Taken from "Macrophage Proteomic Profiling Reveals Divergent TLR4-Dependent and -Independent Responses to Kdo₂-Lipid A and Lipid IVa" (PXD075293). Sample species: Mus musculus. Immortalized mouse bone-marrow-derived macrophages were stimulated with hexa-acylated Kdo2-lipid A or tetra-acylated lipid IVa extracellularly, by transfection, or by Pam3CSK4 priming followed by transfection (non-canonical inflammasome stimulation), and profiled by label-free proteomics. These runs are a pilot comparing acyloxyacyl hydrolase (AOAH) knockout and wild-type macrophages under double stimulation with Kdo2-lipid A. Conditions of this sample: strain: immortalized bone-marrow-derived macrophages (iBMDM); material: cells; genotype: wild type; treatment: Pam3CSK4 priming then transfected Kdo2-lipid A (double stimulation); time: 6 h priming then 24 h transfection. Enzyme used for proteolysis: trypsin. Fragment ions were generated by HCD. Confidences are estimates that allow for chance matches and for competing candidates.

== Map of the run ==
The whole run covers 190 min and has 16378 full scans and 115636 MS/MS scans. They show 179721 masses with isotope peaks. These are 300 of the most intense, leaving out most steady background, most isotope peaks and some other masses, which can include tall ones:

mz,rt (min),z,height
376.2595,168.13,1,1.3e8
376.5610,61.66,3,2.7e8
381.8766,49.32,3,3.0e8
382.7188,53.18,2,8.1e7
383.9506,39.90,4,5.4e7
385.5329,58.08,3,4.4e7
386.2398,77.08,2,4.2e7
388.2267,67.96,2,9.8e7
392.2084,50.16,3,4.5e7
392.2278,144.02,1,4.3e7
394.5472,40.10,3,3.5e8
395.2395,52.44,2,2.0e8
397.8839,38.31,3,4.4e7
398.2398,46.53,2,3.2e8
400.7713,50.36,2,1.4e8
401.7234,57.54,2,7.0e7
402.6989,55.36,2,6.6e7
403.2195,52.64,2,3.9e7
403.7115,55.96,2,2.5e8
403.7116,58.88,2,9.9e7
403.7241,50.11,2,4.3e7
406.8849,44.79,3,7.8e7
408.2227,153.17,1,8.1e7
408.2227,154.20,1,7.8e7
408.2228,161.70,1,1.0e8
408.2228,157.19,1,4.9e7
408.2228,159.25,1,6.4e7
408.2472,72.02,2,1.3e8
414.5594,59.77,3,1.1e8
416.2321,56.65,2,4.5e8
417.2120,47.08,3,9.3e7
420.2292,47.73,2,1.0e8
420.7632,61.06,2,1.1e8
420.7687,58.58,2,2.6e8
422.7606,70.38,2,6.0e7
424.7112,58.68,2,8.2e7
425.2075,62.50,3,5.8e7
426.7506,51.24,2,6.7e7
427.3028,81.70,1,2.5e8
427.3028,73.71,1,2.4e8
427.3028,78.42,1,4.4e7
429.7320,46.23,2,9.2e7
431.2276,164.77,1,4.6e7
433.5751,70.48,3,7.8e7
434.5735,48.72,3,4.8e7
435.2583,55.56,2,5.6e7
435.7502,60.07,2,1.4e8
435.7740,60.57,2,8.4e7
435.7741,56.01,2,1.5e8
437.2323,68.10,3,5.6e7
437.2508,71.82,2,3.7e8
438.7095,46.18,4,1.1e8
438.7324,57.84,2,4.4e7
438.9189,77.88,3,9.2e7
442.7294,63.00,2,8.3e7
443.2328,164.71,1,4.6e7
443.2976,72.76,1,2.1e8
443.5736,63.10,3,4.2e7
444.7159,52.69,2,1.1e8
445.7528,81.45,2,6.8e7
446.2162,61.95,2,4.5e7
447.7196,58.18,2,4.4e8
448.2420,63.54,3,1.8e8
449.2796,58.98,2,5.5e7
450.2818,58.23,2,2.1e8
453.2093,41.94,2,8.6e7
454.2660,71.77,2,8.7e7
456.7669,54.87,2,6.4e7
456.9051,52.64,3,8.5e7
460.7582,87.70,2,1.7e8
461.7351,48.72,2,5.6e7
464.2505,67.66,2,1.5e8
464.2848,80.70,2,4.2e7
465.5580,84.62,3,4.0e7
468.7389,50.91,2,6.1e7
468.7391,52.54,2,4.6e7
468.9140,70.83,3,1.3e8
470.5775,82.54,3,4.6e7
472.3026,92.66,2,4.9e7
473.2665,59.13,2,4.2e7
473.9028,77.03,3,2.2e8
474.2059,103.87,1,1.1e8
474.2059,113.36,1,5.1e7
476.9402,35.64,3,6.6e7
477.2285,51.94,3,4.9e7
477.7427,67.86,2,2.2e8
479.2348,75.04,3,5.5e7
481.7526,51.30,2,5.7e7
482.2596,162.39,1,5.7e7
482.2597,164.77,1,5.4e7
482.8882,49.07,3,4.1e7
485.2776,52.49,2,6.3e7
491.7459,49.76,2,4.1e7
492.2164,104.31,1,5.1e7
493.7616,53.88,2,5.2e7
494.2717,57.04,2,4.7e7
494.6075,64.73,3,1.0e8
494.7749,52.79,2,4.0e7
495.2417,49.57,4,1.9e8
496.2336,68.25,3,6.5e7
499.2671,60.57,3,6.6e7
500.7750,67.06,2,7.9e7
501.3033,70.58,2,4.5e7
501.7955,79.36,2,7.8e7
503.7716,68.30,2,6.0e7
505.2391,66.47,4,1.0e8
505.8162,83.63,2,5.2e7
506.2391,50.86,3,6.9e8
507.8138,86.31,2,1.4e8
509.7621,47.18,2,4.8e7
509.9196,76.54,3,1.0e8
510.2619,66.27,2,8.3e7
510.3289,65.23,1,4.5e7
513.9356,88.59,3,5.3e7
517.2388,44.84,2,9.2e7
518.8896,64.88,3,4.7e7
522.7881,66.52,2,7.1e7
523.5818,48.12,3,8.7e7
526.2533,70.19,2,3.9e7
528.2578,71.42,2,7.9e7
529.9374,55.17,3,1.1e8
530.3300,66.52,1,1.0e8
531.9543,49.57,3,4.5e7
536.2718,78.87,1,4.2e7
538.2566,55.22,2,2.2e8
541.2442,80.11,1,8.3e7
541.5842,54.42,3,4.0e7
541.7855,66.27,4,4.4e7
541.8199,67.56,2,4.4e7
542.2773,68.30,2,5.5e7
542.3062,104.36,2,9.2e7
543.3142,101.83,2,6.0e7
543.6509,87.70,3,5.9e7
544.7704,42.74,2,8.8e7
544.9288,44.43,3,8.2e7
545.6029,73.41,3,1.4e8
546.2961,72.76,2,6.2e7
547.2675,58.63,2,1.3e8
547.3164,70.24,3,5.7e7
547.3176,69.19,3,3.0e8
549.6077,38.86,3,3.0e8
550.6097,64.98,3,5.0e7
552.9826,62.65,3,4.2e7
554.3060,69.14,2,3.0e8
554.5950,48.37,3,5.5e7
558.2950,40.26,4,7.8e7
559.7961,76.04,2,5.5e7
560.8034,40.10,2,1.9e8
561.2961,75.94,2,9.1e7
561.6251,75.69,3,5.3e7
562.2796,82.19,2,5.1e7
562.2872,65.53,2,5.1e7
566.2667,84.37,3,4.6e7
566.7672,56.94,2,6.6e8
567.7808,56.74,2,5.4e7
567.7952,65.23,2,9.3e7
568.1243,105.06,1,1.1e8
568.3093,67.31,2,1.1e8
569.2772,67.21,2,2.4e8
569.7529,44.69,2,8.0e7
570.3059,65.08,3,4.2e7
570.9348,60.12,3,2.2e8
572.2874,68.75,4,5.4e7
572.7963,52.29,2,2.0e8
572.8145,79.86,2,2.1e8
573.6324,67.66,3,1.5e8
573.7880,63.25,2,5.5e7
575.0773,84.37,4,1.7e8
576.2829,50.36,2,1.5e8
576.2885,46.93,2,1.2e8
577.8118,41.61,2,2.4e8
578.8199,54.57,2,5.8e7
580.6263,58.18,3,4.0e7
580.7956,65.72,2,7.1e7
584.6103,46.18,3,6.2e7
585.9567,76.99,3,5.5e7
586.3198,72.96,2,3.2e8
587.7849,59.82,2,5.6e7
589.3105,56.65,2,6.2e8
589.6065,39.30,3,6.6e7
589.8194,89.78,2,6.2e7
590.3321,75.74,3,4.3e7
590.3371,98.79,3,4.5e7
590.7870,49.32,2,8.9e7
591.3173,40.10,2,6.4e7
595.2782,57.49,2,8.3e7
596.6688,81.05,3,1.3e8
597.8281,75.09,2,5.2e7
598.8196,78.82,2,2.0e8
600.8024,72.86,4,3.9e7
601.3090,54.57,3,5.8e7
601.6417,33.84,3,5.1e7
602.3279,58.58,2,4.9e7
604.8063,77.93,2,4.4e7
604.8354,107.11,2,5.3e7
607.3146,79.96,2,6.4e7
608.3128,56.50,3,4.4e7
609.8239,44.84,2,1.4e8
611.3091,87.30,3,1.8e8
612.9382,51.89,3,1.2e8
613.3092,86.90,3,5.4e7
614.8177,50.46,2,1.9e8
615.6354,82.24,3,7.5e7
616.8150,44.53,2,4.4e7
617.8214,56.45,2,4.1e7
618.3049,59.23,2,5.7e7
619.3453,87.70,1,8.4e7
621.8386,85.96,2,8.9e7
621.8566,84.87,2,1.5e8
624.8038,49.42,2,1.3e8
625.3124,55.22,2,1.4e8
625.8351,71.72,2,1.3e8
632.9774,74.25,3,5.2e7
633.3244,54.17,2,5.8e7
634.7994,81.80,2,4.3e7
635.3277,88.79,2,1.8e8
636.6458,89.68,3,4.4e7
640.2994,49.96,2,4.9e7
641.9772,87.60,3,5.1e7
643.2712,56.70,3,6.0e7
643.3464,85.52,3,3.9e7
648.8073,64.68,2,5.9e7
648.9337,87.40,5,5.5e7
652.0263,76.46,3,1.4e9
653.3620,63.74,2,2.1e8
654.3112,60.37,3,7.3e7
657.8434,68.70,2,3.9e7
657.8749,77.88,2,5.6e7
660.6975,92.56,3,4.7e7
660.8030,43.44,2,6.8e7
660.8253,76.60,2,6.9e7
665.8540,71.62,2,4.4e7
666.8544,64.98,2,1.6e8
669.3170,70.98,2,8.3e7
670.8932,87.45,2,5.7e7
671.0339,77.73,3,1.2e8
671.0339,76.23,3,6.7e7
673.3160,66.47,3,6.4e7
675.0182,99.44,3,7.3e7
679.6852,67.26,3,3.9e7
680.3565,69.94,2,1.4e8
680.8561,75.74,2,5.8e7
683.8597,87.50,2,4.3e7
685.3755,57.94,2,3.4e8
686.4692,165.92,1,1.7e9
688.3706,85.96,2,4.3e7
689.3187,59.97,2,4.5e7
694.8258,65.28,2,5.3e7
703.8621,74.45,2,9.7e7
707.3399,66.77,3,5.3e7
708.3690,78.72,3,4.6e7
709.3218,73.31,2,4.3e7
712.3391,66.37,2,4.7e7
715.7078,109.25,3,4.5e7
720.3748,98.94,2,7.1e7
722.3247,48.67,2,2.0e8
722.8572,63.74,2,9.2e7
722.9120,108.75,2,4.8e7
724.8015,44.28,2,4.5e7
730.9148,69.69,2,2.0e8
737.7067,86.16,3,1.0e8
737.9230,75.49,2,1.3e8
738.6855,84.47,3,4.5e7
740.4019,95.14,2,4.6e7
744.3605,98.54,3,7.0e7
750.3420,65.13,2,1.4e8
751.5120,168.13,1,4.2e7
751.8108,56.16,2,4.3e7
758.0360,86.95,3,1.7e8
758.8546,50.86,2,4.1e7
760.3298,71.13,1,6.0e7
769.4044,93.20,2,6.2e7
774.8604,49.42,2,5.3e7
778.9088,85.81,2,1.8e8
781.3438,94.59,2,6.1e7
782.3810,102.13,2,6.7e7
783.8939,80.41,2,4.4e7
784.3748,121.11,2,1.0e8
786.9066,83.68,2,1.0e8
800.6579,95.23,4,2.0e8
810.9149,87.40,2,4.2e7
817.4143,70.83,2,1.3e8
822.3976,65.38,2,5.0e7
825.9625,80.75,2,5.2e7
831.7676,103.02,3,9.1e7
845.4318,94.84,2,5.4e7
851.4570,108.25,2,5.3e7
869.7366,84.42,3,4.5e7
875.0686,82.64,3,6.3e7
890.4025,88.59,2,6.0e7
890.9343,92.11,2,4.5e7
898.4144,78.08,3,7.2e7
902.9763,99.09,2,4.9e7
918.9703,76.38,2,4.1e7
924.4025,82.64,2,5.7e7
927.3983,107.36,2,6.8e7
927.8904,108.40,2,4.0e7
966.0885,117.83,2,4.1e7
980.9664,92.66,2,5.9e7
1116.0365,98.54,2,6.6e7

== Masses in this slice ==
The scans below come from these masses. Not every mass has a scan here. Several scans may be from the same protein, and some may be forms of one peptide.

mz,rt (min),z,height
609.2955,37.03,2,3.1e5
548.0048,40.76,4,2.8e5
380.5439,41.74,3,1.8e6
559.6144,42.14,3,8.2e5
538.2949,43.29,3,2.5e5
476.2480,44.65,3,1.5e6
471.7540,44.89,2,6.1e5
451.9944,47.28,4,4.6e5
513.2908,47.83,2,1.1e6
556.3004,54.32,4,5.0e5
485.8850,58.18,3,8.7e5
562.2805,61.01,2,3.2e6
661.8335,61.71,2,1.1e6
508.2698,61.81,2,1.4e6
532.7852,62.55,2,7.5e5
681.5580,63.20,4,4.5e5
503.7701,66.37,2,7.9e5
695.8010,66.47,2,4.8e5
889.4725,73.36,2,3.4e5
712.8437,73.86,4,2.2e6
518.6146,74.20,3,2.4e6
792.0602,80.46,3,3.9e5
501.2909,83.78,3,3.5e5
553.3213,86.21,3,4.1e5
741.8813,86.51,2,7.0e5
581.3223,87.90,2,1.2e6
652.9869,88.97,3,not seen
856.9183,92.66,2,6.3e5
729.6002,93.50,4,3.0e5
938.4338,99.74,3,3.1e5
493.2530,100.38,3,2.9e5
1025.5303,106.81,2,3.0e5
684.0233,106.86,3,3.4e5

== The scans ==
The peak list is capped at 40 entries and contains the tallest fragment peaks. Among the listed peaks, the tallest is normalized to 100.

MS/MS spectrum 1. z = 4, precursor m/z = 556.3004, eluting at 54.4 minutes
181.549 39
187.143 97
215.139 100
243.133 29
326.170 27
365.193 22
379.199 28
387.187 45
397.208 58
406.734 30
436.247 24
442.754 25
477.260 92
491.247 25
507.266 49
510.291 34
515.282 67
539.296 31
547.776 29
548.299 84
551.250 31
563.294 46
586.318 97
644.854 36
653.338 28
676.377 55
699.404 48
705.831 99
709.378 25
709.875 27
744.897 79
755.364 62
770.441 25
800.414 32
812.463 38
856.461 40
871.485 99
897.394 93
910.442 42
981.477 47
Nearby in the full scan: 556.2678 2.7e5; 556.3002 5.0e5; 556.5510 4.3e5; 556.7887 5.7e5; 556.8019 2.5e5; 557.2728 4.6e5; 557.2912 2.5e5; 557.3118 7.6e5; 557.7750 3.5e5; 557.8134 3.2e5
Leading candidate: HQLQVQAESALKEQEDLKK
Probability correct: 60%
Other contenders: anything else 40%
Labelled peaks:
mz,ion
507.27,b4
644.85,y11(2+)
709.38,y12(2+)
709.88,y12(2+) 13C
744.90,y13(2+)
800.41,y14-NH3(2+)

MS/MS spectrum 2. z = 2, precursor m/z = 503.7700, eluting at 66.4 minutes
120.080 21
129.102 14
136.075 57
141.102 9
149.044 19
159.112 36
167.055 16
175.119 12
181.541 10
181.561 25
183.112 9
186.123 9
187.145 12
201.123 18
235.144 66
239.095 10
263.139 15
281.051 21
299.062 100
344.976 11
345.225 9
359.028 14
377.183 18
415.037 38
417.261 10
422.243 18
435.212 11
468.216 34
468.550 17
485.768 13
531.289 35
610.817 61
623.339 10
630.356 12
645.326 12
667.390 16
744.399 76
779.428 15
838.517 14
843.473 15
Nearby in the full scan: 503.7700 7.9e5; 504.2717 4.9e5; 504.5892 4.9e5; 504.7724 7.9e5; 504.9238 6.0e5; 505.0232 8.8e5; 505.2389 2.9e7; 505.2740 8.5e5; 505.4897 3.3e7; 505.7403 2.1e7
Leading candidate: YVNVGDLAR
Probability correct: 99%
Other contenders: none found
Labelled peaks:
mz,ion
136.08,immonium Y
175.12,y1
235.14,a2
263.14,b2
377.18,b3
422.24,y8(2+)
531.29,y5
630.36,y6
744.40,y7
843.47,y8

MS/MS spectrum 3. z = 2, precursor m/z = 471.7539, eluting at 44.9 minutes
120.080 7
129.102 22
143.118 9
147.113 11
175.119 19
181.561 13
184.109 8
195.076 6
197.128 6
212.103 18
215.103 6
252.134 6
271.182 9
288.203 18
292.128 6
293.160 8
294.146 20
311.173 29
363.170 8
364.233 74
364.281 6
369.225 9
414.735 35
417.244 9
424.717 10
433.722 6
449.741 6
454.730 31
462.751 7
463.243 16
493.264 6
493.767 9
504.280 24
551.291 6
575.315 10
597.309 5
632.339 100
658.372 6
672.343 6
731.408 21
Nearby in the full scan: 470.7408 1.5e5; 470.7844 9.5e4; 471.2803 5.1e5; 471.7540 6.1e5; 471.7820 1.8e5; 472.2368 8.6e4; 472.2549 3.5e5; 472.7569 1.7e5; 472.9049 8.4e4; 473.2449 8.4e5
Leading candidate: NPVGASELR
Probability correct: 99%
Other contenders: none found
Labelled peaks:
mz,ion
175.12,y1
184.11,a2
195.08,b2-NH3
197.13,int PV
212.10,b2
271.18,y2-NH3
288.20,y2
293.16,b3-H2O
294.15,b3-NH3
311.17,b3
414.74,y8(2+)
417.24,y3
462.75,prec-H2O(2+)
463.24,prec-NH3(2+)
504.28,y4
575.32,y5
632.34,y6
731.41,y7

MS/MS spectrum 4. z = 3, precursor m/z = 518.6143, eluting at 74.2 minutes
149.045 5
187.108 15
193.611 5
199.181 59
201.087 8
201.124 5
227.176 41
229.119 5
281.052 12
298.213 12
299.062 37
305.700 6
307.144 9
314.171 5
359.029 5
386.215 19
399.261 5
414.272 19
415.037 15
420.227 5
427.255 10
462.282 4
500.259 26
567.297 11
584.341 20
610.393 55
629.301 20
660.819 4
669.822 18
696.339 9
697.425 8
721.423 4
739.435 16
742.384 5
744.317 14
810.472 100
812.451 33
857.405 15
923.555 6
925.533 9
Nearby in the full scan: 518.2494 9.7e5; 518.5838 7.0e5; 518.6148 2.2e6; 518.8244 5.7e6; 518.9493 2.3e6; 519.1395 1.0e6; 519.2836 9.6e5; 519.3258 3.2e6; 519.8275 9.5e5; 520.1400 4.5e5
Leading candidate: KGVEGLIDIENPNR
Probability correct: 90%
Other contenders: none found
Labelled peaks:
mz,ion
193.61,y3(2+)
386.22,y3
500.26,y4
584.34,b6
629.30,y5
697.43,b7
742.38,y6
812.45,b8
857.41,y7
925.53,b9
Probable co-eluting peptide: LLAEPVPGIK/2 at m/z 518.82, with b2 227.18, b3 298.21, y4 414.27, b4 427.26, y6 610.39, y7 739.44, y8 810.47, y9 923.56

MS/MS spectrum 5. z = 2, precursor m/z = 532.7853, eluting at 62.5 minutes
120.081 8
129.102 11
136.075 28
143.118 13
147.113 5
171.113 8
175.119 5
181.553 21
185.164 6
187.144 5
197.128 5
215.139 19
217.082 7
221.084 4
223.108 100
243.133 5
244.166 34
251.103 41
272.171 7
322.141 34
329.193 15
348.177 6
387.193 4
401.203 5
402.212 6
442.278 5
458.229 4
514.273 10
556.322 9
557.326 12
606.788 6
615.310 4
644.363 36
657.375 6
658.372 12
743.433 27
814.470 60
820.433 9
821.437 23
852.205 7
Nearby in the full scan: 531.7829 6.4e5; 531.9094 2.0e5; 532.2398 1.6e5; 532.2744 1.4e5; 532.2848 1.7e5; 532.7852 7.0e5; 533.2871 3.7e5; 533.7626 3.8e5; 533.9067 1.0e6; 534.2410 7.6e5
Leading candidate: SYAVSEAIPK
Probability correct: 99%
Other contenders: none found
Labelled peaks:
mz,ion
129.10,y1-H2O
136.08,immonium Y
143.12,int AV-CO
147.11,y1
171.11,int AV
217.08,int SE
223.11,a2
244.17,y2
251.10,b2
322.14,b3
401.20,int SEAI
557.33,y5
644.36,y6
743.43,y7
814.47,y8

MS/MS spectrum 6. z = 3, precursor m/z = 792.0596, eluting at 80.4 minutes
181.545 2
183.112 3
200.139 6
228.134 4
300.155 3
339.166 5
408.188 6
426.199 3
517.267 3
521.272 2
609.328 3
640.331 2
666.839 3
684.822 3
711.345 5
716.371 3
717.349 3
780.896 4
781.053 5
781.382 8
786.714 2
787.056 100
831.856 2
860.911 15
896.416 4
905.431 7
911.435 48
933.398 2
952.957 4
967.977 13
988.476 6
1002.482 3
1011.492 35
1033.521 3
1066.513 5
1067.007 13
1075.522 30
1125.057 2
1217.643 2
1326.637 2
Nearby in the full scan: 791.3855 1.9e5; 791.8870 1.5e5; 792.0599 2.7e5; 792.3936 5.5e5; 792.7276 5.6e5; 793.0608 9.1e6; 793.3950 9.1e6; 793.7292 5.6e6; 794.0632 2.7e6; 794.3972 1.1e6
Leading candidate: LGEVALLQGNHQIVEM(ox)C(cam)YQR
Probability correct: 60%
Other contenders: anything else 40%
Labelled peaks:
mz,ion
300.16,b3
896.42,y14(2+)
952.96,y15(2+)
988.48,y16(2+)

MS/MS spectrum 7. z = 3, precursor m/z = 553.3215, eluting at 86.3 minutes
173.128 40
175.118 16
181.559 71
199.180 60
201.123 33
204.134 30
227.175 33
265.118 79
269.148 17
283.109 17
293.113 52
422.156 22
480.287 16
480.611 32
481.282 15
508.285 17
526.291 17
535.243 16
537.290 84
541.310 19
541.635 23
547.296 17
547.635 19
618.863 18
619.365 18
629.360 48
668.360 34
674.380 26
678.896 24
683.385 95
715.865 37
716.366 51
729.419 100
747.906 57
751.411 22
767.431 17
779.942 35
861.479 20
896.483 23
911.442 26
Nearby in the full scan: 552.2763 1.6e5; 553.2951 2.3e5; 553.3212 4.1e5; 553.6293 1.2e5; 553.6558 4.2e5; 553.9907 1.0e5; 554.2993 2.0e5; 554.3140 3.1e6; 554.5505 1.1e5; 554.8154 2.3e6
Leading candidate: VTTVTEIGK(cam)DVIGLR
Probability correct: 20%
Other contenders: VTTVTE(cam)IGKDVIGLR 10%; VTTVTEIGKD(cam)VIGLR 10%; anything else 60%
Labelled peaks, taking the likeliest candidate:
mz,ion
173.13,a2
175.12,y1
201.12,b2
629.36,y11(2+)
678.90,y12(2+)
729.42,y13(2+)
779.94,y14(2+)

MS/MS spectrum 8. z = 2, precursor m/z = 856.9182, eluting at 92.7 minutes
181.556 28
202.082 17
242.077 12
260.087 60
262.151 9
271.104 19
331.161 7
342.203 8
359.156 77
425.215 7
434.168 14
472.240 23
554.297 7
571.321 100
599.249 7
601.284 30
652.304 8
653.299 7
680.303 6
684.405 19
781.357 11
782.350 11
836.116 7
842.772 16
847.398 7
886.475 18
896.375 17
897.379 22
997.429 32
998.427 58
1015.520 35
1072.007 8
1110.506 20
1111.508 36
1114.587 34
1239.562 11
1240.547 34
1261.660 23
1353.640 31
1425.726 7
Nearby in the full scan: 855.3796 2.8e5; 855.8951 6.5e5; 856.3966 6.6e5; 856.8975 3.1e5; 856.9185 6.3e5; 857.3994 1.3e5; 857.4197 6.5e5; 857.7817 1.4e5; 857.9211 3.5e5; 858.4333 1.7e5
Leading candidate: no peptide assigned

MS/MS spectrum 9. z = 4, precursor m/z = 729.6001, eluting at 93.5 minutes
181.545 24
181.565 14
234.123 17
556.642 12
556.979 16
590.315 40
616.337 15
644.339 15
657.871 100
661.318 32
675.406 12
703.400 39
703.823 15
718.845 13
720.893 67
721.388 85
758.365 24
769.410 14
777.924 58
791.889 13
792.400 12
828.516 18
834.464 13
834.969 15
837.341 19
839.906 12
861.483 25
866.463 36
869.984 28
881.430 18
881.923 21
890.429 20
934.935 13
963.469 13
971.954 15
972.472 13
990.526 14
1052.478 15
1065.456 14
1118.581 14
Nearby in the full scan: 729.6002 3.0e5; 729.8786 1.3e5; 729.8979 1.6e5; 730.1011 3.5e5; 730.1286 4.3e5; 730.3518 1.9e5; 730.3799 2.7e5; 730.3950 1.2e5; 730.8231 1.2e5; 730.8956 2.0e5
Leading candidate: LATDKNDP(ox)HLC(cam)DFIETYYLSEQVK
Probability correct: 20%
Other contenders: LATDKNDPH(ox)LC(cam)DFIETYYLSEQVK 15%; anything else 65%
Labelled peaks, taking the likeliest candidate:
mz,ion
590.32,y5
703.40,y6
758.37,b7
866.46,y7
934.94,b16-H2O(2+)

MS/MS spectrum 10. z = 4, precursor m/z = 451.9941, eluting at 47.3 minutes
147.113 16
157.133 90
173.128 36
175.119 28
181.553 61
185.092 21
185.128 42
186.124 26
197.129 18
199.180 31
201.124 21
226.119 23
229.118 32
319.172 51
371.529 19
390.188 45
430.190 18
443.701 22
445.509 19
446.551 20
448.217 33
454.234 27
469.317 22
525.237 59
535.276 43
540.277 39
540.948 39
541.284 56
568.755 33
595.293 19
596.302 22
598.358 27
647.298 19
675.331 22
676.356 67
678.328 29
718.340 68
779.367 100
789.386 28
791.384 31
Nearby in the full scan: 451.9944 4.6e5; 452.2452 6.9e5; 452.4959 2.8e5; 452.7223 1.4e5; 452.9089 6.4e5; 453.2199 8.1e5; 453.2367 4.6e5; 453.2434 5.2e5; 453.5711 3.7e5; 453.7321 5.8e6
Leading candidate: AIK(cam)VEQATKPSFESGR
Probability correct: 45%
Other contenders: (cam)-AIKVEQATKPSFESGR 20%; AIKVE(cam)QATKPSFESGR 5%; anything else 30%
Labelled peaks, taking the likeliest candidate:
mz,ion
157.13,a2
175.12,y1
185.13,b2
319.17,y3
390.19,y7(2+)
430.19,int EQAT
448.22,y4
454.23,y8(2+)
469.32,b4
540.28,y10(2+)
540.95,y14(3+)
541.28,y14(3+) 13C
598.36,b5
779.37,y7

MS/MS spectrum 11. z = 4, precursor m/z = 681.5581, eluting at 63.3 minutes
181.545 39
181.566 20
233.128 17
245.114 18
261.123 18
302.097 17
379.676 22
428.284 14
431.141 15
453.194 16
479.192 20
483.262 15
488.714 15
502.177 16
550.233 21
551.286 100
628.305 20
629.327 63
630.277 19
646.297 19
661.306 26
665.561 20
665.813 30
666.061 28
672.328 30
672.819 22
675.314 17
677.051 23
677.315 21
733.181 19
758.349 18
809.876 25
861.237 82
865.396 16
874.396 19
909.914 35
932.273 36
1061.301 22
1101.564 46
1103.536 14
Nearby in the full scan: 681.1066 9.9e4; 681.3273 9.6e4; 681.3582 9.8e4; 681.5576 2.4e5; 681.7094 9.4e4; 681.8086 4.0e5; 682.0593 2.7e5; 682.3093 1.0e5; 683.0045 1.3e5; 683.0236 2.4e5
Leading candidate: KM(ox)GAPEAGM(ox)AEYLFDKHTLGHGDES
Probability correct: 60%
Other contenders: anything else 40%
Labelled peaks:
mz,ion
379.68,b8(2+)
453.19,b9(2+)
488.71,b10(2+)
677.05,prec-H2O(4+)
758.35,b8
809.88,y14(2+)
865.40,y15-H2O(2+)
874.40,y15(2+)
909.91,y16(2+)

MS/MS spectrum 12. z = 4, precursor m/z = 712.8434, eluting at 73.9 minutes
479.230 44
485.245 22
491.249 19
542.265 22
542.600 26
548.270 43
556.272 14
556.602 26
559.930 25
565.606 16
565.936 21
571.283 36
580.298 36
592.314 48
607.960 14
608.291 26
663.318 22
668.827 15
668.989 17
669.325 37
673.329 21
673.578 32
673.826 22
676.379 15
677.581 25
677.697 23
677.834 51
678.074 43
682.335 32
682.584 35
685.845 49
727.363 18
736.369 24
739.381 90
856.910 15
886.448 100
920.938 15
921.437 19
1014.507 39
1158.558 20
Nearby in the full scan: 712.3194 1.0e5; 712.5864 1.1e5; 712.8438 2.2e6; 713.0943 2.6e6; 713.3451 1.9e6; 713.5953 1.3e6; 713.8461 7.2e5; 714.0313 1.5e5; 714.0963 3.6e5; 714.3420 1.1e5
Leading candidate: no peptide assigned

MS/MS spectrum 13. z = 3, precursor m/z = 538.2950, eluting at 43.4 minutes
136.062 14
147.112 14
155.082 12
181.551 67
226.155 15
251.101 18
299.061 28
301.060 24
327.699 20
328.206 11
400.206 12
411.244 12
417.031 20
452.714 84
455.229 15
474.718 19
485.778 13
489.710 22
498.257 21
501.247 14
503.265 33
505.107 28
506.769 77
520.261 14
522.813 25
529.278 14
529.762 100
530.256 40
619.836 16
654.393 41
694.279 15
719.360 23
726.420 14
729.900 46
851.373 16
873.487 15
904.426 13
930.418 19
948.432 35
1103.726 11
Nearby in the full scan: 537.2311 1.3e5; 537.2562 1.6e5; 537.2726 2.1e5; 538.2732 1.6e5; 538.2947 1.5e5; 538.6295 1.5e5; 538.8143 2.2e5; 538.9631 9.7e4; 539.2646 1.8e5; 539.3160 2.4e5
Leading candidate: GPPTSEPPPVPANKPK
Probability correct: 90%
Other contenders: none found
Labelled peaks:
mz,ion
147.11,y1
155.08,b2
226.16,y2-H2O
327.70,y6(2+)
522.81,y10(2+)
654.39,y6
729.90,y14(2+)

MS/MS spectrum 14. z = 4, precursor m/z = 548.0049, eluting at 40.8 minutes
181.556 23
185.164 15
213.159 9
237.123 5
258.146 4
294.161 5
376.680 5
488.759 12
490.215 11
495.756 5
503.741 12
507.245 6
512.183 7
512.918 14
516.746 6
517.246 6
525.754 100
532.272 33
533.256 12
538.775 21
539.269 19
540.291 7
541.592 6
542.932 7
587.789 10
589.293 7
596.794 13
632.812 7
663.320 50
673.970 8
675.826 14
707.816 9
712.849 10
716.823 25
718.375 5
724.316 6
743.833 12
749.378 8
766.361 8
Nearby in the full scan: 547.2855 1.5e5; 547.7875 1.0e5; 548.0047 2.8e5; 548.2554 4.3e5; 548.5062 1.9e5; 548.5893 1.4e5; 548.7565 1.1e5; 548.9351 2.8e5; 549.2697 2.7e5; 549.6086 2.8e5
Leading candidate: GIGHEESESAESGAVETTKDR
Probability correct: 90%
Other contenders: none found
Labelled peaks:
mz,ion
488.76,y9(2+)
490.22,b10-H2O(2+)
532.27,y10(2+)
587.79,y11-H2O(2+)
596.79,y11(2+)
675.83,y13(2+)
749.38,y6

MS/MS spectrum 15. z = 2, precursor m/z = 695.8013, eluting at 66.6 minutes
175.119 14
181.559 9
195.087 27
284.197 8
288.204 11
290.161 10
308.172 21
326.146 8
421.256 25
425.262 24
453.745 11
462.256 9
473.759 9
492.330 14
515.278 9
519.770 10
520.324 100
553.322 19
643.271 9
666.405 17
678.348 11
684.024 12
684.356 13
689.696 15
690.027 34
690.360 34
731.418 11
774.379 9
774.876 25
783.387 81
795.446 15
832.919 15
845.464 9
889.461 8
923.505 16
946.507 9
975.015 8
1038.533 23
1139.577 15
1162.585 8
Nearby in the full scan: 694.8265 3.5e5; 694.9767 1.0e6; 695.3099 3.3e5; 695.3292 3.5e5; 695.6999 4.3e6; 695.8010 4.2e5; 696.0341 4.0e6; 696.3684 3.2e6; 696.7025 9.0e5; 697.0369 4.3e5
Leading candidate: GLESM(ox)EDYQFR
Probability correct: 60%
Other contenders: anything else 40%
Labelled peaks:
mz,ion
175.12,y1
Probable co-eluting peptide: HGLLVPNNTTDQELQHIR/3 at m/z 695.70, with b2 195.09, y2 288.20, b3 308.17, b4 421.26, y3 425.26, b5 520.32, y4 553.32, y5 666.41, b7 731.42, y6 795.45, b8 845.46, y7 923.51, b9 946.51, y8 1038.53, y9 1139.58, b11 1162.59

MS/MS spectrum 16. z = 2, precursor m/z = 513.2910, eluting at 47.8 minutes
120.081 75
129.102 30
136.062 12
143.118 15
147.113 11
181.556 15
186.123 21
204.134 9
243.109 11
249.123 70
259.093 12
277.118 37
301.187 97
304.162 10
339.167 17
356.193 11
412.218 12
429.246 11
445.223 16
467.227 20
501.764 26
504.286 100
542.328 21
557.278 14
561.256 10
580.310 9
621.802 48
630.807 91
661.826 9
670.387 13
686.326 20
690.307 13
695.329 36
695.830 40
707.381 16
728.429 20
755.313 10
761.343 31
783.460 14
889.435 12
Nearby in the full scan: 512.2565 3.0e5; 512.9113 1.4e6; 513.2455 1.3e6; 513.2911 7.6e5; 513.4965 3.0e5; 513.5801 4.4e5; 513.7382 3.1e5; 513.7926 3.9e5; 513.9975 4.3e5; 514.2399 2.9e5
Leading candidate: QNLQLQPGK
Probability correct: 99%
Other contenders: none found
Labelled peaks:
mz,ion
129.10,y1-H2O
147.11,y1
186.12,y2-H2O
204.13,y2
243.11,b2
301.19,y3
339.17,b3-NH3
356.19,b3
412.22,y4-NH3
429.25,y4
467.23,b4-NH3
504.29,prec-H2O(2+)
542.33,y5
580.31,b5-NH3
670.39,y6
707.38,b6-H2O

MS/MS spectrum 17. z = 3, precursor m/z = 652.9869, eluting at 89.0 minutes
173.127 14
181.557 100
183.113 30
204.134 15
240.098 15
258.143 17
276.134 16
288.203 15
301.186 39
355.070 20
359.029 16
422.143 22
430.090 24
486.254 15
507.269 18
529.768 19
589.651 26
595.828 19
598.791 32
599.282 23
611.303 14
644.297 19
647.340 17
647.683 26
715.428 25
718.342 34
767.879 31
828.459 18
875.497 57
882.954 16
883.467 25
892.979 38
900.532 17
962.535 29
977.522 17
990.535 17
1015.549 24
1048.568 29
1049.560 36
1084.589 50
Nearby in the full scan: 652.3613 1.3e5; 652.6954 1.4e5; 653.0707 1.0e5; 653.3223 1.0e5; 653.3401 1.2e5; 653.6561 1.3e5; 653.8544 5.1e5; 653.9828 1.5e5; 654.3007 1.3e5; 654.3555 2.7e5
Leading candidate: GFAFVTFESPADAK(cam)DAAR
Probability correct: 20%
Other contenders: GFAFVTFESPAD(cam)AKDAAR 10%; GFAFVTFESPADAKD(cam)AAR 10%; anything else 60%
Labelled peaks, taking the likeliest candidate:
mz,ion
276.13,b3
486.25,y9(2+)
529.77,y10(2+)
718.34,y13(2+)
767.88,y14(2+)

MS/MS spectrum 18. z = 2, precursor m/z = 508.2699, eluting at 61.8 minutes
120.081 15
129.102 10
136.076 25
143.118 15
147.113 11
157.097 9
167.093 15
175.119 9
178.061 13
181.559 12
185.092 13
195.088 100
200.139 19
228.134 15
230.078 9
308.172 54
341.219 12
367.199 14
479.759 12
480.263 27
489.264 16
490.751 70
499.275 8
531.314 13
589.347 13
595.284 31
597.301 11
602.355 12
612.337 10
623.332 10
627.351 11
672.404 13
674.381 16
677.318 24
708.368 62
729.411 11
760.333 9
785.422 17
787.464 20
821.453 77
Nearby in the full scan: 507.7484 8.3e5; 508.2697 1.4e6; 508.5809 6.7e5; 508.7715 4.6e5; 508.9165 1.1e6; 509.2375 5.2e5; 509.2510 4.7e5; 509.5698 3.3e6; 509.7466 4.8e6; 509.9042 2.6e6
Leading candidate: GHLLDSFAR
Probability correct: 99%
Other contenders: none found
Labelled peaks:
mz,ion
120.08,immonium F
167.09,a2
175.12,y1
195.09,b2
308.17,b3
479.76,y8(2+)
595.28,y5
708.37,y6
821.45,y7

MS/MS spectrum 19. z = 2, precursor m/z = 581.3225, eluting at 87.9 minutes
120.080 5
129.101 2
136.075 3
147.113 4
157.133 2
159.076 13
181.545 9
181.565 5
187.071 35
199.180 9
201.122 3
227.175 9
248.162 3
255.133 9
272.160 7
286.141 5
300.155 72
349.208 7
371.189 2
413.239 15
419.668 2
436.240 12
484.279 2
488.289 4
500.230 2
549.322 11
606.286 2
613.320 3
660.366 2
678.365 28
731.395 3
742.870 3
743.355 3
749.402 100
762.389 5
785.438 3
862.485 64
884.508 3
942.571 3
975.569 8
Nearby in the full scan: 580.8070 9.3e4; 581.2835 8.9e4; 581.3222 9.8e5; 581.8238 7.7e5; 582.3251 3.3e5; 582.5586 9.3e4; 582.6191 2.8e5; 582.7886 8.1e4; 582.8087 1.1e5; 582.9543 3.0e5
Leading candidate: DALLAELSTTK
Probability correct: 99%
Other contenders: none found
Labelled peaks:
mz,ion
129.10,y1-H2O
147.11,y1
159.08,a2
187.07,b2
199.18,int LL-CO
201.12,int LS
227.18,int LL
248.16,y2
272.16,a3
300.16,b3
349.21,y3
413.24,b4
436.24,y4
484.28,b5
488.29,y9(2+)
549.32,y5
613.32,b6
678.37,y6
731.40,y7-H2O
749.40,y7
862.49,y8
975.57,y9

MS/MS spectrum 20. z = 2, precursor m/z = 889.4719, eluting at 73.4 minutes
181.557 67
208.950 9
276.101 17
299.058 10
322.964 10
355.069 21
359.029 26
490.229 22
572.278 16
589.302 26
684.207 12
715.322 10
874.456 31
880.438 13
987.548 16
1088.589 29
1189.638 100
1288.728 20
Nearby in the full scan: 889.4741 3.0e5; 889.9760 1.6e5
Leading candidate: LTM(ox)QVTTLNENLGTVK
Probability correct: 90%
Other contenders: none found
Labelled peaks:
mz,ion
276.10,int M(ox)Q
490.23,b4
572.28,b5-NH3
589.30,b5
874.46,y8
987.55,y9
1088.59,y10
1189.64,y11
1288.73,y12

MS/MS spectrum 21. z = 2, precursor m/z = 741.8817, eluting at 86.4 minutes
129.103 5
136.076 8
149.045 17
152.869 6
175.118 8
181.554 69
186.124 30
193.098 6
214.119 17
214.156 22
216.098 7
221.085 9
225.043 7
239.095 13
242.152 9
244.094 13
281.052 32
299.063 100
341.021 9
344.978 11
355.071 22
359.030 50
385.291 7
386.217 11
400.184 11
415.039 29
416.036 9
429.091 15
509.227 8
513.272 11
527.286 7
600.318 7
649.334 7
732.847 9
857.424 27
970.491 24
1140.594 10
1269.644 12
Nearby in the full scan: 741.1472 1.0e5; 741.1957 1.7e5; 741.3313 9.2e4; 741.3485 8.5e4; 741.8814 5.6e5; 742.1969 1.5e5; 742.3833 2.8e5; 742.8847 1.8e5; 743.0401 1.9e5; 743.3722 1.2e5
Compared with scan 4, this peptide measures about 71.07 Da lighter. The peaks in common include that scan's y3 and y7. Moved by the same mass: that scan's b6 to 513.27 (b5 here).
Leading candidate: (cam)-GVEGLIDIENPNR
Probability correct: 65%
Other contenders: anything else 35%
Labelled peaks:
mz,ion
175.12,y1
186.12,a2
214.12,b2
386.22,y3
400.18,b4
513.27,b5
857.42,y7
970.49,y8
1140.59,y10
1269.64,y11

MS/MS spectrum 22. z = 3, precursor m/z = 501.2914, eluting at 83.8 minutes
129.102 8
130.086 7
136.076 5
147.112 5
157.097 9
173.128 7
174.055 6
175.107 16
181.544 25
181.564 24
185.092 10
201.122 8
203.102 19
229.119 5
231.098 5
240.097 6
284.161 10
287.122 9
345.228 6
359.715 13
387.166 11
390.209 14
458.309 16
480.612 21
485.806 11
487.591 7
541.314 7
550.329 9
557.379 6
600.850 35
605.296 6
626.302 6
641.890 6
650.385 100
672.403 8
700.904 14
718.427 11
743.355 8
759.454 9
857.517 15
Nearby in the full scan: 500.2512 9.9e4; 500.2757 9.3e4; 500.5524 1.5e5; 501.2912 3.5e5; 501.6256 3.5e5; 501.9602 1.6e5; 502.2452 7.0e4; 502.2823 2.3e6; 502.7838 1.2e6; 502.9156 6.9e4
Leading candidate: TTVTEIGKDVIGLR
Probability correct: 99%
Other contenders: none found
Labelled peaks:
mz,ion
173.13,int TV-CO
175.11,a2
185.09,b2-H2O
201.12,int TV
203.10,b2
231.10,int TE
284.16,b3-H2O
345.23,y3
458.31,y4
485.81,y9(2+)
541.31,y10-H2O(2+)
550.33,y10(2+)
557.38,y5
600.85,y11(2+)
650.39,y12(2+)
672.40,y6
700.90,y13(2+)
857.52,y8

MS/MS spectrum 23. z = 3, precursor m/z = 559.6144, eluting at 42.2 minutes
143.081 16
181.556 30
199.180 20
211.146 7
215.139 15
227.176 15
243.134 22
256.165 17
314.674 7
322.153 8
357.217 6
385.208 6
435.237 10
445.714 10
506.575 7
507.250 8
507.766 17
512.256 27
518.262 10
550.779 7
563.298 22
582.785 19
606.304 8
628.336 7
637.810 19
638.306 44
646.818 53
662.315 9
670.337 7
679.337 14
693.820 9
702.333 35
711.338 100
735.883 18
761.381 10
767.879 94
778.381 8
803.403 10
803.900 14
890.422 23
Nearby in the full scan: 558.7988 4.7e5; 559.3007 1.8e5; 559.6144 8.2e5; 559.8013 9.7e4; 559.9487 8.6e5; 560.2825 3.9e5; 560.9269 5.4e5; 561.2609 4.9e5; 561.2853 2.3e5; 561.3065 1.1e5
Leading candidate: AALEQEKESQQLM(ox)R
Probability correct: 99%
Other contenders: none found
Labelled peaks:
mz,ion
143.08,b2
215.14,int LE-CO
243.13,int LE
256.17,b3
322.15,y2
385.21,b4
435.24,y3
512.26,y12(3+)
518.26,y8(2+)
563.30,y4
582.79,y9(2+)
637.81,y10-H2O(2+)
638.31,y10-NH3(2+)
646.82,y10(2+)
679.34,y11-CH4SO(2+)
702.33,y11-H2O(2+)
711.34,y11(2+)
735.88,y12-CH4SO(2+)
767.88,y12(2+)
778.38,y6
803.40,y13(2+)
803.90,y13(2+) 13C

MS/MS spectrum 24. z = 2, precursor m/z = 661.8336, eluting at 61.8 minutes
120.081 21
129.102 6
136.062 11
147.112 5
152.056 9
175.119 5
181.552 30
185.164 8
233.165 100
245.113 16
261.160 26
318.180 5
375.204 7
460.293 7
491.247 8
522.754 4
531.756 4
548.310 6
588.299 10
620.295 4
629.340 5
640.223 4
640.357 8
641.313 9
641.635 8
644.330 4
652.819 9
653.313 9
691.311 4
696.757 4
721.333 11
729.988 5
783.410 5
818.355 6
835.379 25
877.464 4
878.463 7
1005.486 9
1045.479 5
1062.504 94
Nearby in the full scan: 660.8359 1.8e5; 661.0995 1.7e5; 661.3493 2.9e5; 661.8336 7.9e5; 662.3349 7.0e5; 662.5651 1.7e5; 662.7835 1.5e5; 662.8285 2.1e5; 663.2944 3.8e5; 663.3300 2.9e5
Leading candidate: FIGGLNTETNEK
Probability correct: 99%
Other contenders: none found
Labelled peaks:
mz,ion
120.08,immonium F
129.10,y1-H2O
147.11,y1
233.17,a2
261.16,b2
318.18,b3
375.20,b4
491.25,y4
522.75,y10-H2O(2+)
531.76,y10(2+)
588.30,y11(2+)
620.30,y5
652.82,prec-H2O(2+)
653.31,prec-NH3(2+)
721.33,y6
818.36,y7-NH3
835.38,y7
1005.49,y9
1045.48,y10-NH3
1062.50,y10

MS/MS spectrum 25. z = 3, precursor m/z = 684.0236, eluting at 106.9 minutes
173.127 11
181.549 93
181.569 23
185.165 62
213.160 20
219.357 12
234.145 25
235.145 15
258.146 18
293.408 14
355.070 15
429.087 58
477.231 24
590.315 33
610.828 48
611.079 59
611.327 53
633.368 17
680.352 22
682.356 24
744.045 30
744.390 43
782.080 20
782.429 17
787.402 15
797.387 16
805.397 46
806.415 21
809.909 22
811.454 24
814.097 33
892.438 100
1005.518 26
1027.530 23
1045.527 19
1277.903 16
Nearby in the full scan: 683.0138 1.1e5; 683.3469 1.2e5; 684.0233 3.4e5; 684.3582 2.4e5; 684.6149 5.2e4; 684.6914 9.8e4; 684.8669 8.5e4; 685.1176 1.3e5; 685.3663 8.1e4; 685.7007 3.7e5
Leading candidate: VLSLETSVSELSSQLNESK
Probability correct: 90%
Other contenders: none found
Labelled peaks:
mz,ion
185.17,a2
213.16,b2
234.15,y2
477.23,y4
590.32,y5
787.40,y7-H2O
811.45,b8-H2O
892.44,y8
1005.52,y9
1027.53,b10-H2O

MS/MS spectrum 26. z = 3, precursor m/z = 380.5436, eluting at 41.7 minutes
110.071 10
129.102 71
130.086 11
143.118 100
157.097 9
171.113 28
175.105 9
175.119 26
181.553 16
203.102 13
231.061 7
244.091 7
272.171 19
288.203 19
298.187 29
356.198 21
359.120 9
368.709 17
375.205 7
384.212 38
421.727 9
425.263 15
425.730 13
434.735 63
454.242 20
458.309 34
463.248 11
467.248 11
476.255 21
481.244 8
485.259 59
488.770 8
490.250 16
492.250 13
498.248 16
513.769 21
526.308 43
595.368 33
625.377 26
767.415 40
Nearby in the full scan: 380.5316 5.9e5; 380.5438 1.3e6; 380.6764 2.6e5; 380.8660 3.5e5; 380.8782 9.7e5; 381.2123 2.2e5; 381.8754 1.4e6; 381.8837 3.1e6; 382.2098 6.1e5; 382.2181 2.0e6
Leading candidate: AVTTGDHGIIR
Probability correct: 99%
Other contenders: none found
Labelled peaks:
mz,ion
110.07,immonium H
143.12,a2
171.11,b2
175.12,y1
203.10,int TT
288.20,y2
298.19,y5(2+)
375.21,y7-H2O(2+)
384.21,y7(2+)
425.73,y8-H2O(2+)
434.74,y8(2+)
458.31,y4
476.26,y9-H2O(2+)
485.26,y9(2+)
595.37,y5
767.42,y7

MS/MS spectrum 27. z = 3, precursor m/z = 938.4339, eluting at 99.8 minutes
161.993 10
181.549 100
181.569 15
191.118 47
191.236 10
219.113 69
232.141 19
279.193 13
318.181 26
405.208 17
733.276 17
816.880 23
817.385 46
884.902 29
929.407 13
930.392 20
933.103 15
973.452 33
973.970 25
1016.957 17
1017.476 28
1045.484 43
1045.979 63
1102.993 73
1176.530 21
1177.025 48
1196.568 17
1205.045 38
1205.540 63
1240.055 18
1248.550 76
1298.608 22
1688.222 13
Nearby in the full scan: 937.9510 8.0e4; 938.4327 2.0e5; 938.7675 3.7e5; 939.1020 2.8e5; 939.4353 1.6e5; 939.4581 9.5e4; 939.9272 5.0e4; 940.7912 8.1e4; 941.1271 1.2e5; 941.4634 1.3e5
Leading candidate: AFVSGFDGSAGTAIITEEHAAM(ox)WTDGR
Probability correct: 90%
Other contenders: none found
Labelled peaks:
mz,ion
191.12,a2
219.11,b2
232.14,y2
318.18,b3
405.21,b4
973.45,y18(2+)
1016.96,y19(2+)
1045.48,y20(2+)
1045.98,y20(2+) 13C
1102.99,y21(2+)
1176.53,y22(2+)
1177.03,y22(2+) 13C
1205.05,y23(2+)
1205.54,y23(2+) 13C
1240.06,y24-NH3(2+)
1248.55,y24(2+)

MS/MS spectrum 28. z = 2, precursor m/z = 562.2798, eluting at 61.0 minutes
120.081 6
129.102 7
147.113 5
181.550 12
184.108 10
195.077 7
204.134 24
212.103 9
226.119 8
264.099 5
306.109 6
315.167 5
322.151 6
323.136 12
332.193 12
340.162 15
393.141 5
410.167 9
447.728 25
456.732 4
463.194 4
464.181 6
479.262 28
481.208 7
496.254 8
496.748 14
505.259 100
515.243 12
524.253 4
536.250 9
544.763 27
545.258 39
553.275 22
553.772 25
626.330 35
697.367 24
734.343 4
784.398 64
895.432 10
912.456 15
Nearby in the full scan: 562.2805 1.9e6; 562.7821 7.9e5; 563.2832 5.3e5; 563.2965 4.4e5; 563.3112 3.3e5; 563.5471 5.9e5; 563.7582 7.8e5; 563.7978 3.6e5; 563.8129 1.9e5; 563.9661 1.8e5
Leading candidate: NPQSAFFQGK
Probability correct: 99%
Other contenders: none found
Labelled peaks:
mz,ion
120.08,immonium F
129.10,y1-H2O
147.11,y1
184.11,a2
195.08,b2-NH3
204.13,y2
212.10,b2
226.12,int PQ
315.17,y3-NH3
322.15,b3-H2O
323.14,b3-NH3
332.19,y3
340.16,b3
410.17,b4-NH3
447.73,y8-H2O(2+)
456.73,y8(2+)
479.26,y4
481.21,b5-NH3
496.25,y9-H2O(2+)
496.75,y9-NH3(2+)
505.26,y9(2+)
553.28,prec-H2O(2+)
553.77,prec-NH3(2+)
626.33,y5
697.37,y6
784.40,y7
895.43,y8-NH3
912.46,y8

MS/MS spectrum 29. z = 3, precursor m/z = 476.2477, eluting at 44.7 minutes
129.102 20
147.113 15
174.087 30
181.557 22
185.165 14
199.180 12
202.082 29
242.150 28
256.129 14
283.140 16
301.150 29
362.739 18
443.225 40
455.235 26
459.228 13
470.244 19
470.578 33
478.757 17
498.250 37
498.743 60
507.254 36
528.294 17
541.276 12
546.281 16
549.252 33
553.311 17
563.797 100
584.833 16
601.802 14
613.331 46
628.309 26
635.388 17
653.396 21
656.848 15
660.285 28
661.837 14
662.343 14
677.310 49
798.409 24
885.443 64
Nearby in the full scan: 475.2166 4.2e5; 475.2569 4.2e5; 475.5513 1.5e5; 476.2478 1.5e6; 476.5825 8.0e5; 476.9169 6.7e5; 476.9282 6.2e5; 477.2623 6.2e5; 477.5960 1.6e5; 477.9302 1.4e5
Leading candidate: NSVLQSGLSHQEK
Probability correct: 99%
Other contenders: none found
Labelled peaks:
mz,ion
129.10,y1-H2O
147.11,y1
174.09,a2
202.08,b2
242.15,int LQ
283.14,b3-H2O
301.15,b3
443.23,y8(2+)
470.24,prec-H2O(3+)
470.58,prec-NH3(3+)
498.25,y9-H2O(2+)
498.74,y9-NH3(2+)
507.25,y9(2+)
541.28,y4
563.80,y10(2+)
613.33,y11(2+)
628.31,y5
656.85,y12(2+)
798.41,y7
885.44,y8

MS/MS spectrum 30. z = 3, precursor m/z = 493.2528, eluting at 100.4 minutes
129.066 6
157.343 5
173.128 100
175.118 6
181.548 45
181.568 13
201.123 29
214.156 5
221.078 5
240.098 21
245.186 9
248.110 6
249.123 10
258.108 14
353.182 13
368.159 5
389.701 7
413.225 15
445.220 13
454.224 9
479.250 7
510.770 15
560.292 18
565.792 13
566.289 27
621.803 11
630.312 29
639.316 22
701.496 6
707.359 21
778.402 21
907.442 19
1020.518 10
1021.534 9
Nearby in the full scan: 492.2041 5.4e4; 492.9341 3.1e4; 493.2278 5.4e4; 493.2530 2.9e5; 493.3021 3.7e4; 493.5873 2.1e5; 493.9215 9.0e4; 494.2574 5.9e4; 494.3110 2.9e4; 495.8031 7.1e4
Leading candidate: SLEQIEAFFHTR
Probability correct: 99%
Other contenders: none found
Labelled peaks:
mz,ion
173.13,a2
175.12,y1
201.12,b2
240.10,int EQ-H2O
258.11,int EQ
389.70,y6(2+)
413.23,y3
445.22,y7-H2O(2+)
454.22,y7(2+)
510.77,y8(2+)
560.29,y4
565.79,y9-H2O(2+)
566.29,y9-NH3(2+)
630.31,y10-H2O(2+)
639.32,y10(2+)
707.36,y5
778.40,y6
907.44,y7
1020.52,y8

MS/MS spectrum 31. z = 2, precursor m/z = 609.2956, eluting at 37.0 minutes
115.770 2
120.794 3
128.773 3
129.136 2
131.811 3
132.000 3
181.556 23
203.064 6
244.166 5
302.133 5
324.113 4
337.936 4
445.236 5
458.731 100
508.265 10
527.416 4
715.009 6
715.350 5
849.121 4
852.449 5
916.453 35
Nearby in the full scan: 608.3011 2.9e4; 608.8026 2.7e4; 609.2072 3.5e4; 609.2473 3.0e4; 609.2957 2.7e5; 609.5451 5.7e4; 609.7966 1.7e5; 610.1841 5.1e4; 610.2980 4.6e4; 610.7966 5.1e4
Leading candidate: SDVPVM(ox)QSNPK
Probability correct: 90%
Other contenders: none found
Labelled peaks:
mz,ion
203.06,b2
244.17,y2
302.13,b3
445.24,y4
458.73,y8(2+)
508.27,y9(2+)
916.45,y8

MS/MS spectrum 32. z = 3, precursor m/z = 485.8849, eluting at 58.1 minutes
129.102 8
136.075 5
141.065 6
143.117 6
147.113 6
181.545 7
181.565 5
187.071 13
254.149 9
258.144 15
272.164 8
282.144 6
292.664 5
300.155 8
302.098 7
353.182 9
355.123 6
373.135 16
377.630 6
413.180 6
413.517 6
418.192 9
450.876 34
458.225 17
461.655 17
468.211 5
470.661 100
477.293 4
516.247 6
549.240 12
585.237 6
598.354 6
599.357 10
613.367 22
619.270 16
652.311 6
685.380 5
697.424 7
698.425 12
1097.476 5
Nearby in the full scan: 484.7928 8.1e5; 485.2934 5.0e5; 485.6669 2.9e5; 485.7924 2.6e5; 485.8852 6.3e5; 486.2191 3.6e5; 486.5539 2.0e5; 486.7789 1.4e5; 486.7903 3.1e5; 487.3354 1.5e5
Leading candidate: not identified

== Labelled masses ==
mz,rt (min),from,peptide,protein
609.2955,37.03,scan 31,SDVPVM(ox)QSNPK,Utp14a
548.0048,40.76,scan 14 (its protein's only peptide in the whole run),GIGHEESESAESGAVETTKDR,Gm12250 (rests on one peptide)
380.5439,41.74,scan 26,AVTTGDHGIIR,Copa
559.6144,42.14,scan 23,AALEQEKESQQLM(ox)R,Eea1
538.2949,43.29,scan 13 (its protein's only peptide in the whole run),GPPTSEPPPVPANKPK,Sh3bp2 (rests on one peptide)
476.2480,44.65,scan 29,NSVLQSGLSHQEK,Ampd3
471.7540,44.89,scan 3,NPVGASELR,Ampd3 (or a close relative)
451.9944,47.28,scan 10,AIK(cam)VEQATKPSFESGR (only a guess),"Rbmxl1 (or a close relative), if the peptide is right"
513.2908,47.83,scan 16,QNLQLQPGK,Scp2
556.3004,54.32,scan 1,HQLQVQAESALKEQEDLKK (uncertain),"Eea1, if the peptide is right"
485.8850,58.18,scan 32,not assigned,-
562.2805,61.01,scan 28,NPQSAFFQGK,Scp2
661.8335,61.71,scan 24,FIGGLNTETNEK,Rbmxl1 (or a close relative)
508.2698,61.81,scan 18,GHLLDSFAR,Xpnpep1
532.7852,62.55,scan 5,SYAVSEAIPK,Xpnpep1
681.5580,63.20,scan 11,KM(ox)GAPEAGM(ox)AEYLFDKHTLGHGDES (uncertain),"Fth1, if the peptide is right"
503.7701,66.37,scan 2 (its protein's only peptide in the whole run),YVNVGDLAR,Ak6 (rests on one peptide)
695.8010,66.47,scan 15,GLESM(ox)EDYQFR (uncertain),"Mndal, if the peptide is right"
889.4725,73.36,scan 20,LTM(ox)QVTTLNENLGTVK,Eea1
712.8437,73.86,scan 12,not assigned,-
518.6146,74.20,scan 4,KGVEGLIDIENPNR,Pdap1
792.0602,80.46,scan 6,LGEVALLQGNHQIVEM(ox)C(cam)YQR (uncertain),"Copa, if the peptide is right"
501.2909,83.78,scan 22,TTVTEIGKDVIGLR,Copa
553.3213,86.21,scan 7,VTTVTEIGK(cam)DVIGLR (only a guess),"Copa, if the peptide is right"
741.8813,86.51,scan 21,(cam)-GVEGLIDIENPNR (uncertain),"Pdap1, if the peptide is right"
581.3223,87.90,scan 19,DALLAELSTTK,Eea1
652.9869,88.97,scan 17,GFAFVTFESPADAK(cam)DAAR (only a guess),"Rbmxl1 (or a close relative), if the peptide is right"
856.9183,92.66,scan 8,not assigned,-
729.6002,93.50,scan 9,LATDKNDP(ox)HLC(cam)DFIETYYLSEQVK (only a guess),"Fth1, if the peptide is right"
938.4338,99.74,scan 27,AFVSGFDGSAGTAIITEEHAAM(ox)WTDGR,Xpnpep1
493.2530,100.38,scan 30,SLEQIEAFFHTR,Slc2a6
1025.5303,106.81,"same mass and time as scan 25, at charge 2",VLSLETSVSELSSQLNESK,Eea1
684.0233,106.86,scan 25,VLSLETSVSELSSQLNESK,Eea1

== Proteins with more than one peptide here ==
- Scans 3 and 29: 2 peptides of AMP deaminase 3 (Ampd3, O08739). These scans cover residues 393-401 and 698-710 of its 766 residues. 1 of the peptides could also come from a close relative.
- Scans 5, 18 and 27: 3 peptides of Xaa-Pro aminopeptidase 1 (Xpnpep1, Q6P1B1). These scans cover residues 51-77, 295-304 and 465-473 of its 623 residues.
- Scans 16 and 28: 2 peptides of Sterol carrier protein 2 (Scp2, P32020). These scans cover residues 513-522 and 536-544 of its 547 residues.
- Scans 19, 20, 23 and 25: 4 peptides of Early endosome antigen 1 (Eea1, Q8BL66). These scans cover residues 616-634, 849-859, 1184-1197 and 1239-1254 of its 1411 residues. Scan 1 may belong here too.
- Scans 22 and 26: 2 peptides of Coatomer subunit alpha (Copa, Q8CIE6). These scans cover residues 552-562 and 1204-1217 of its 1224 residues. Scans 6 and 7 may belong here too.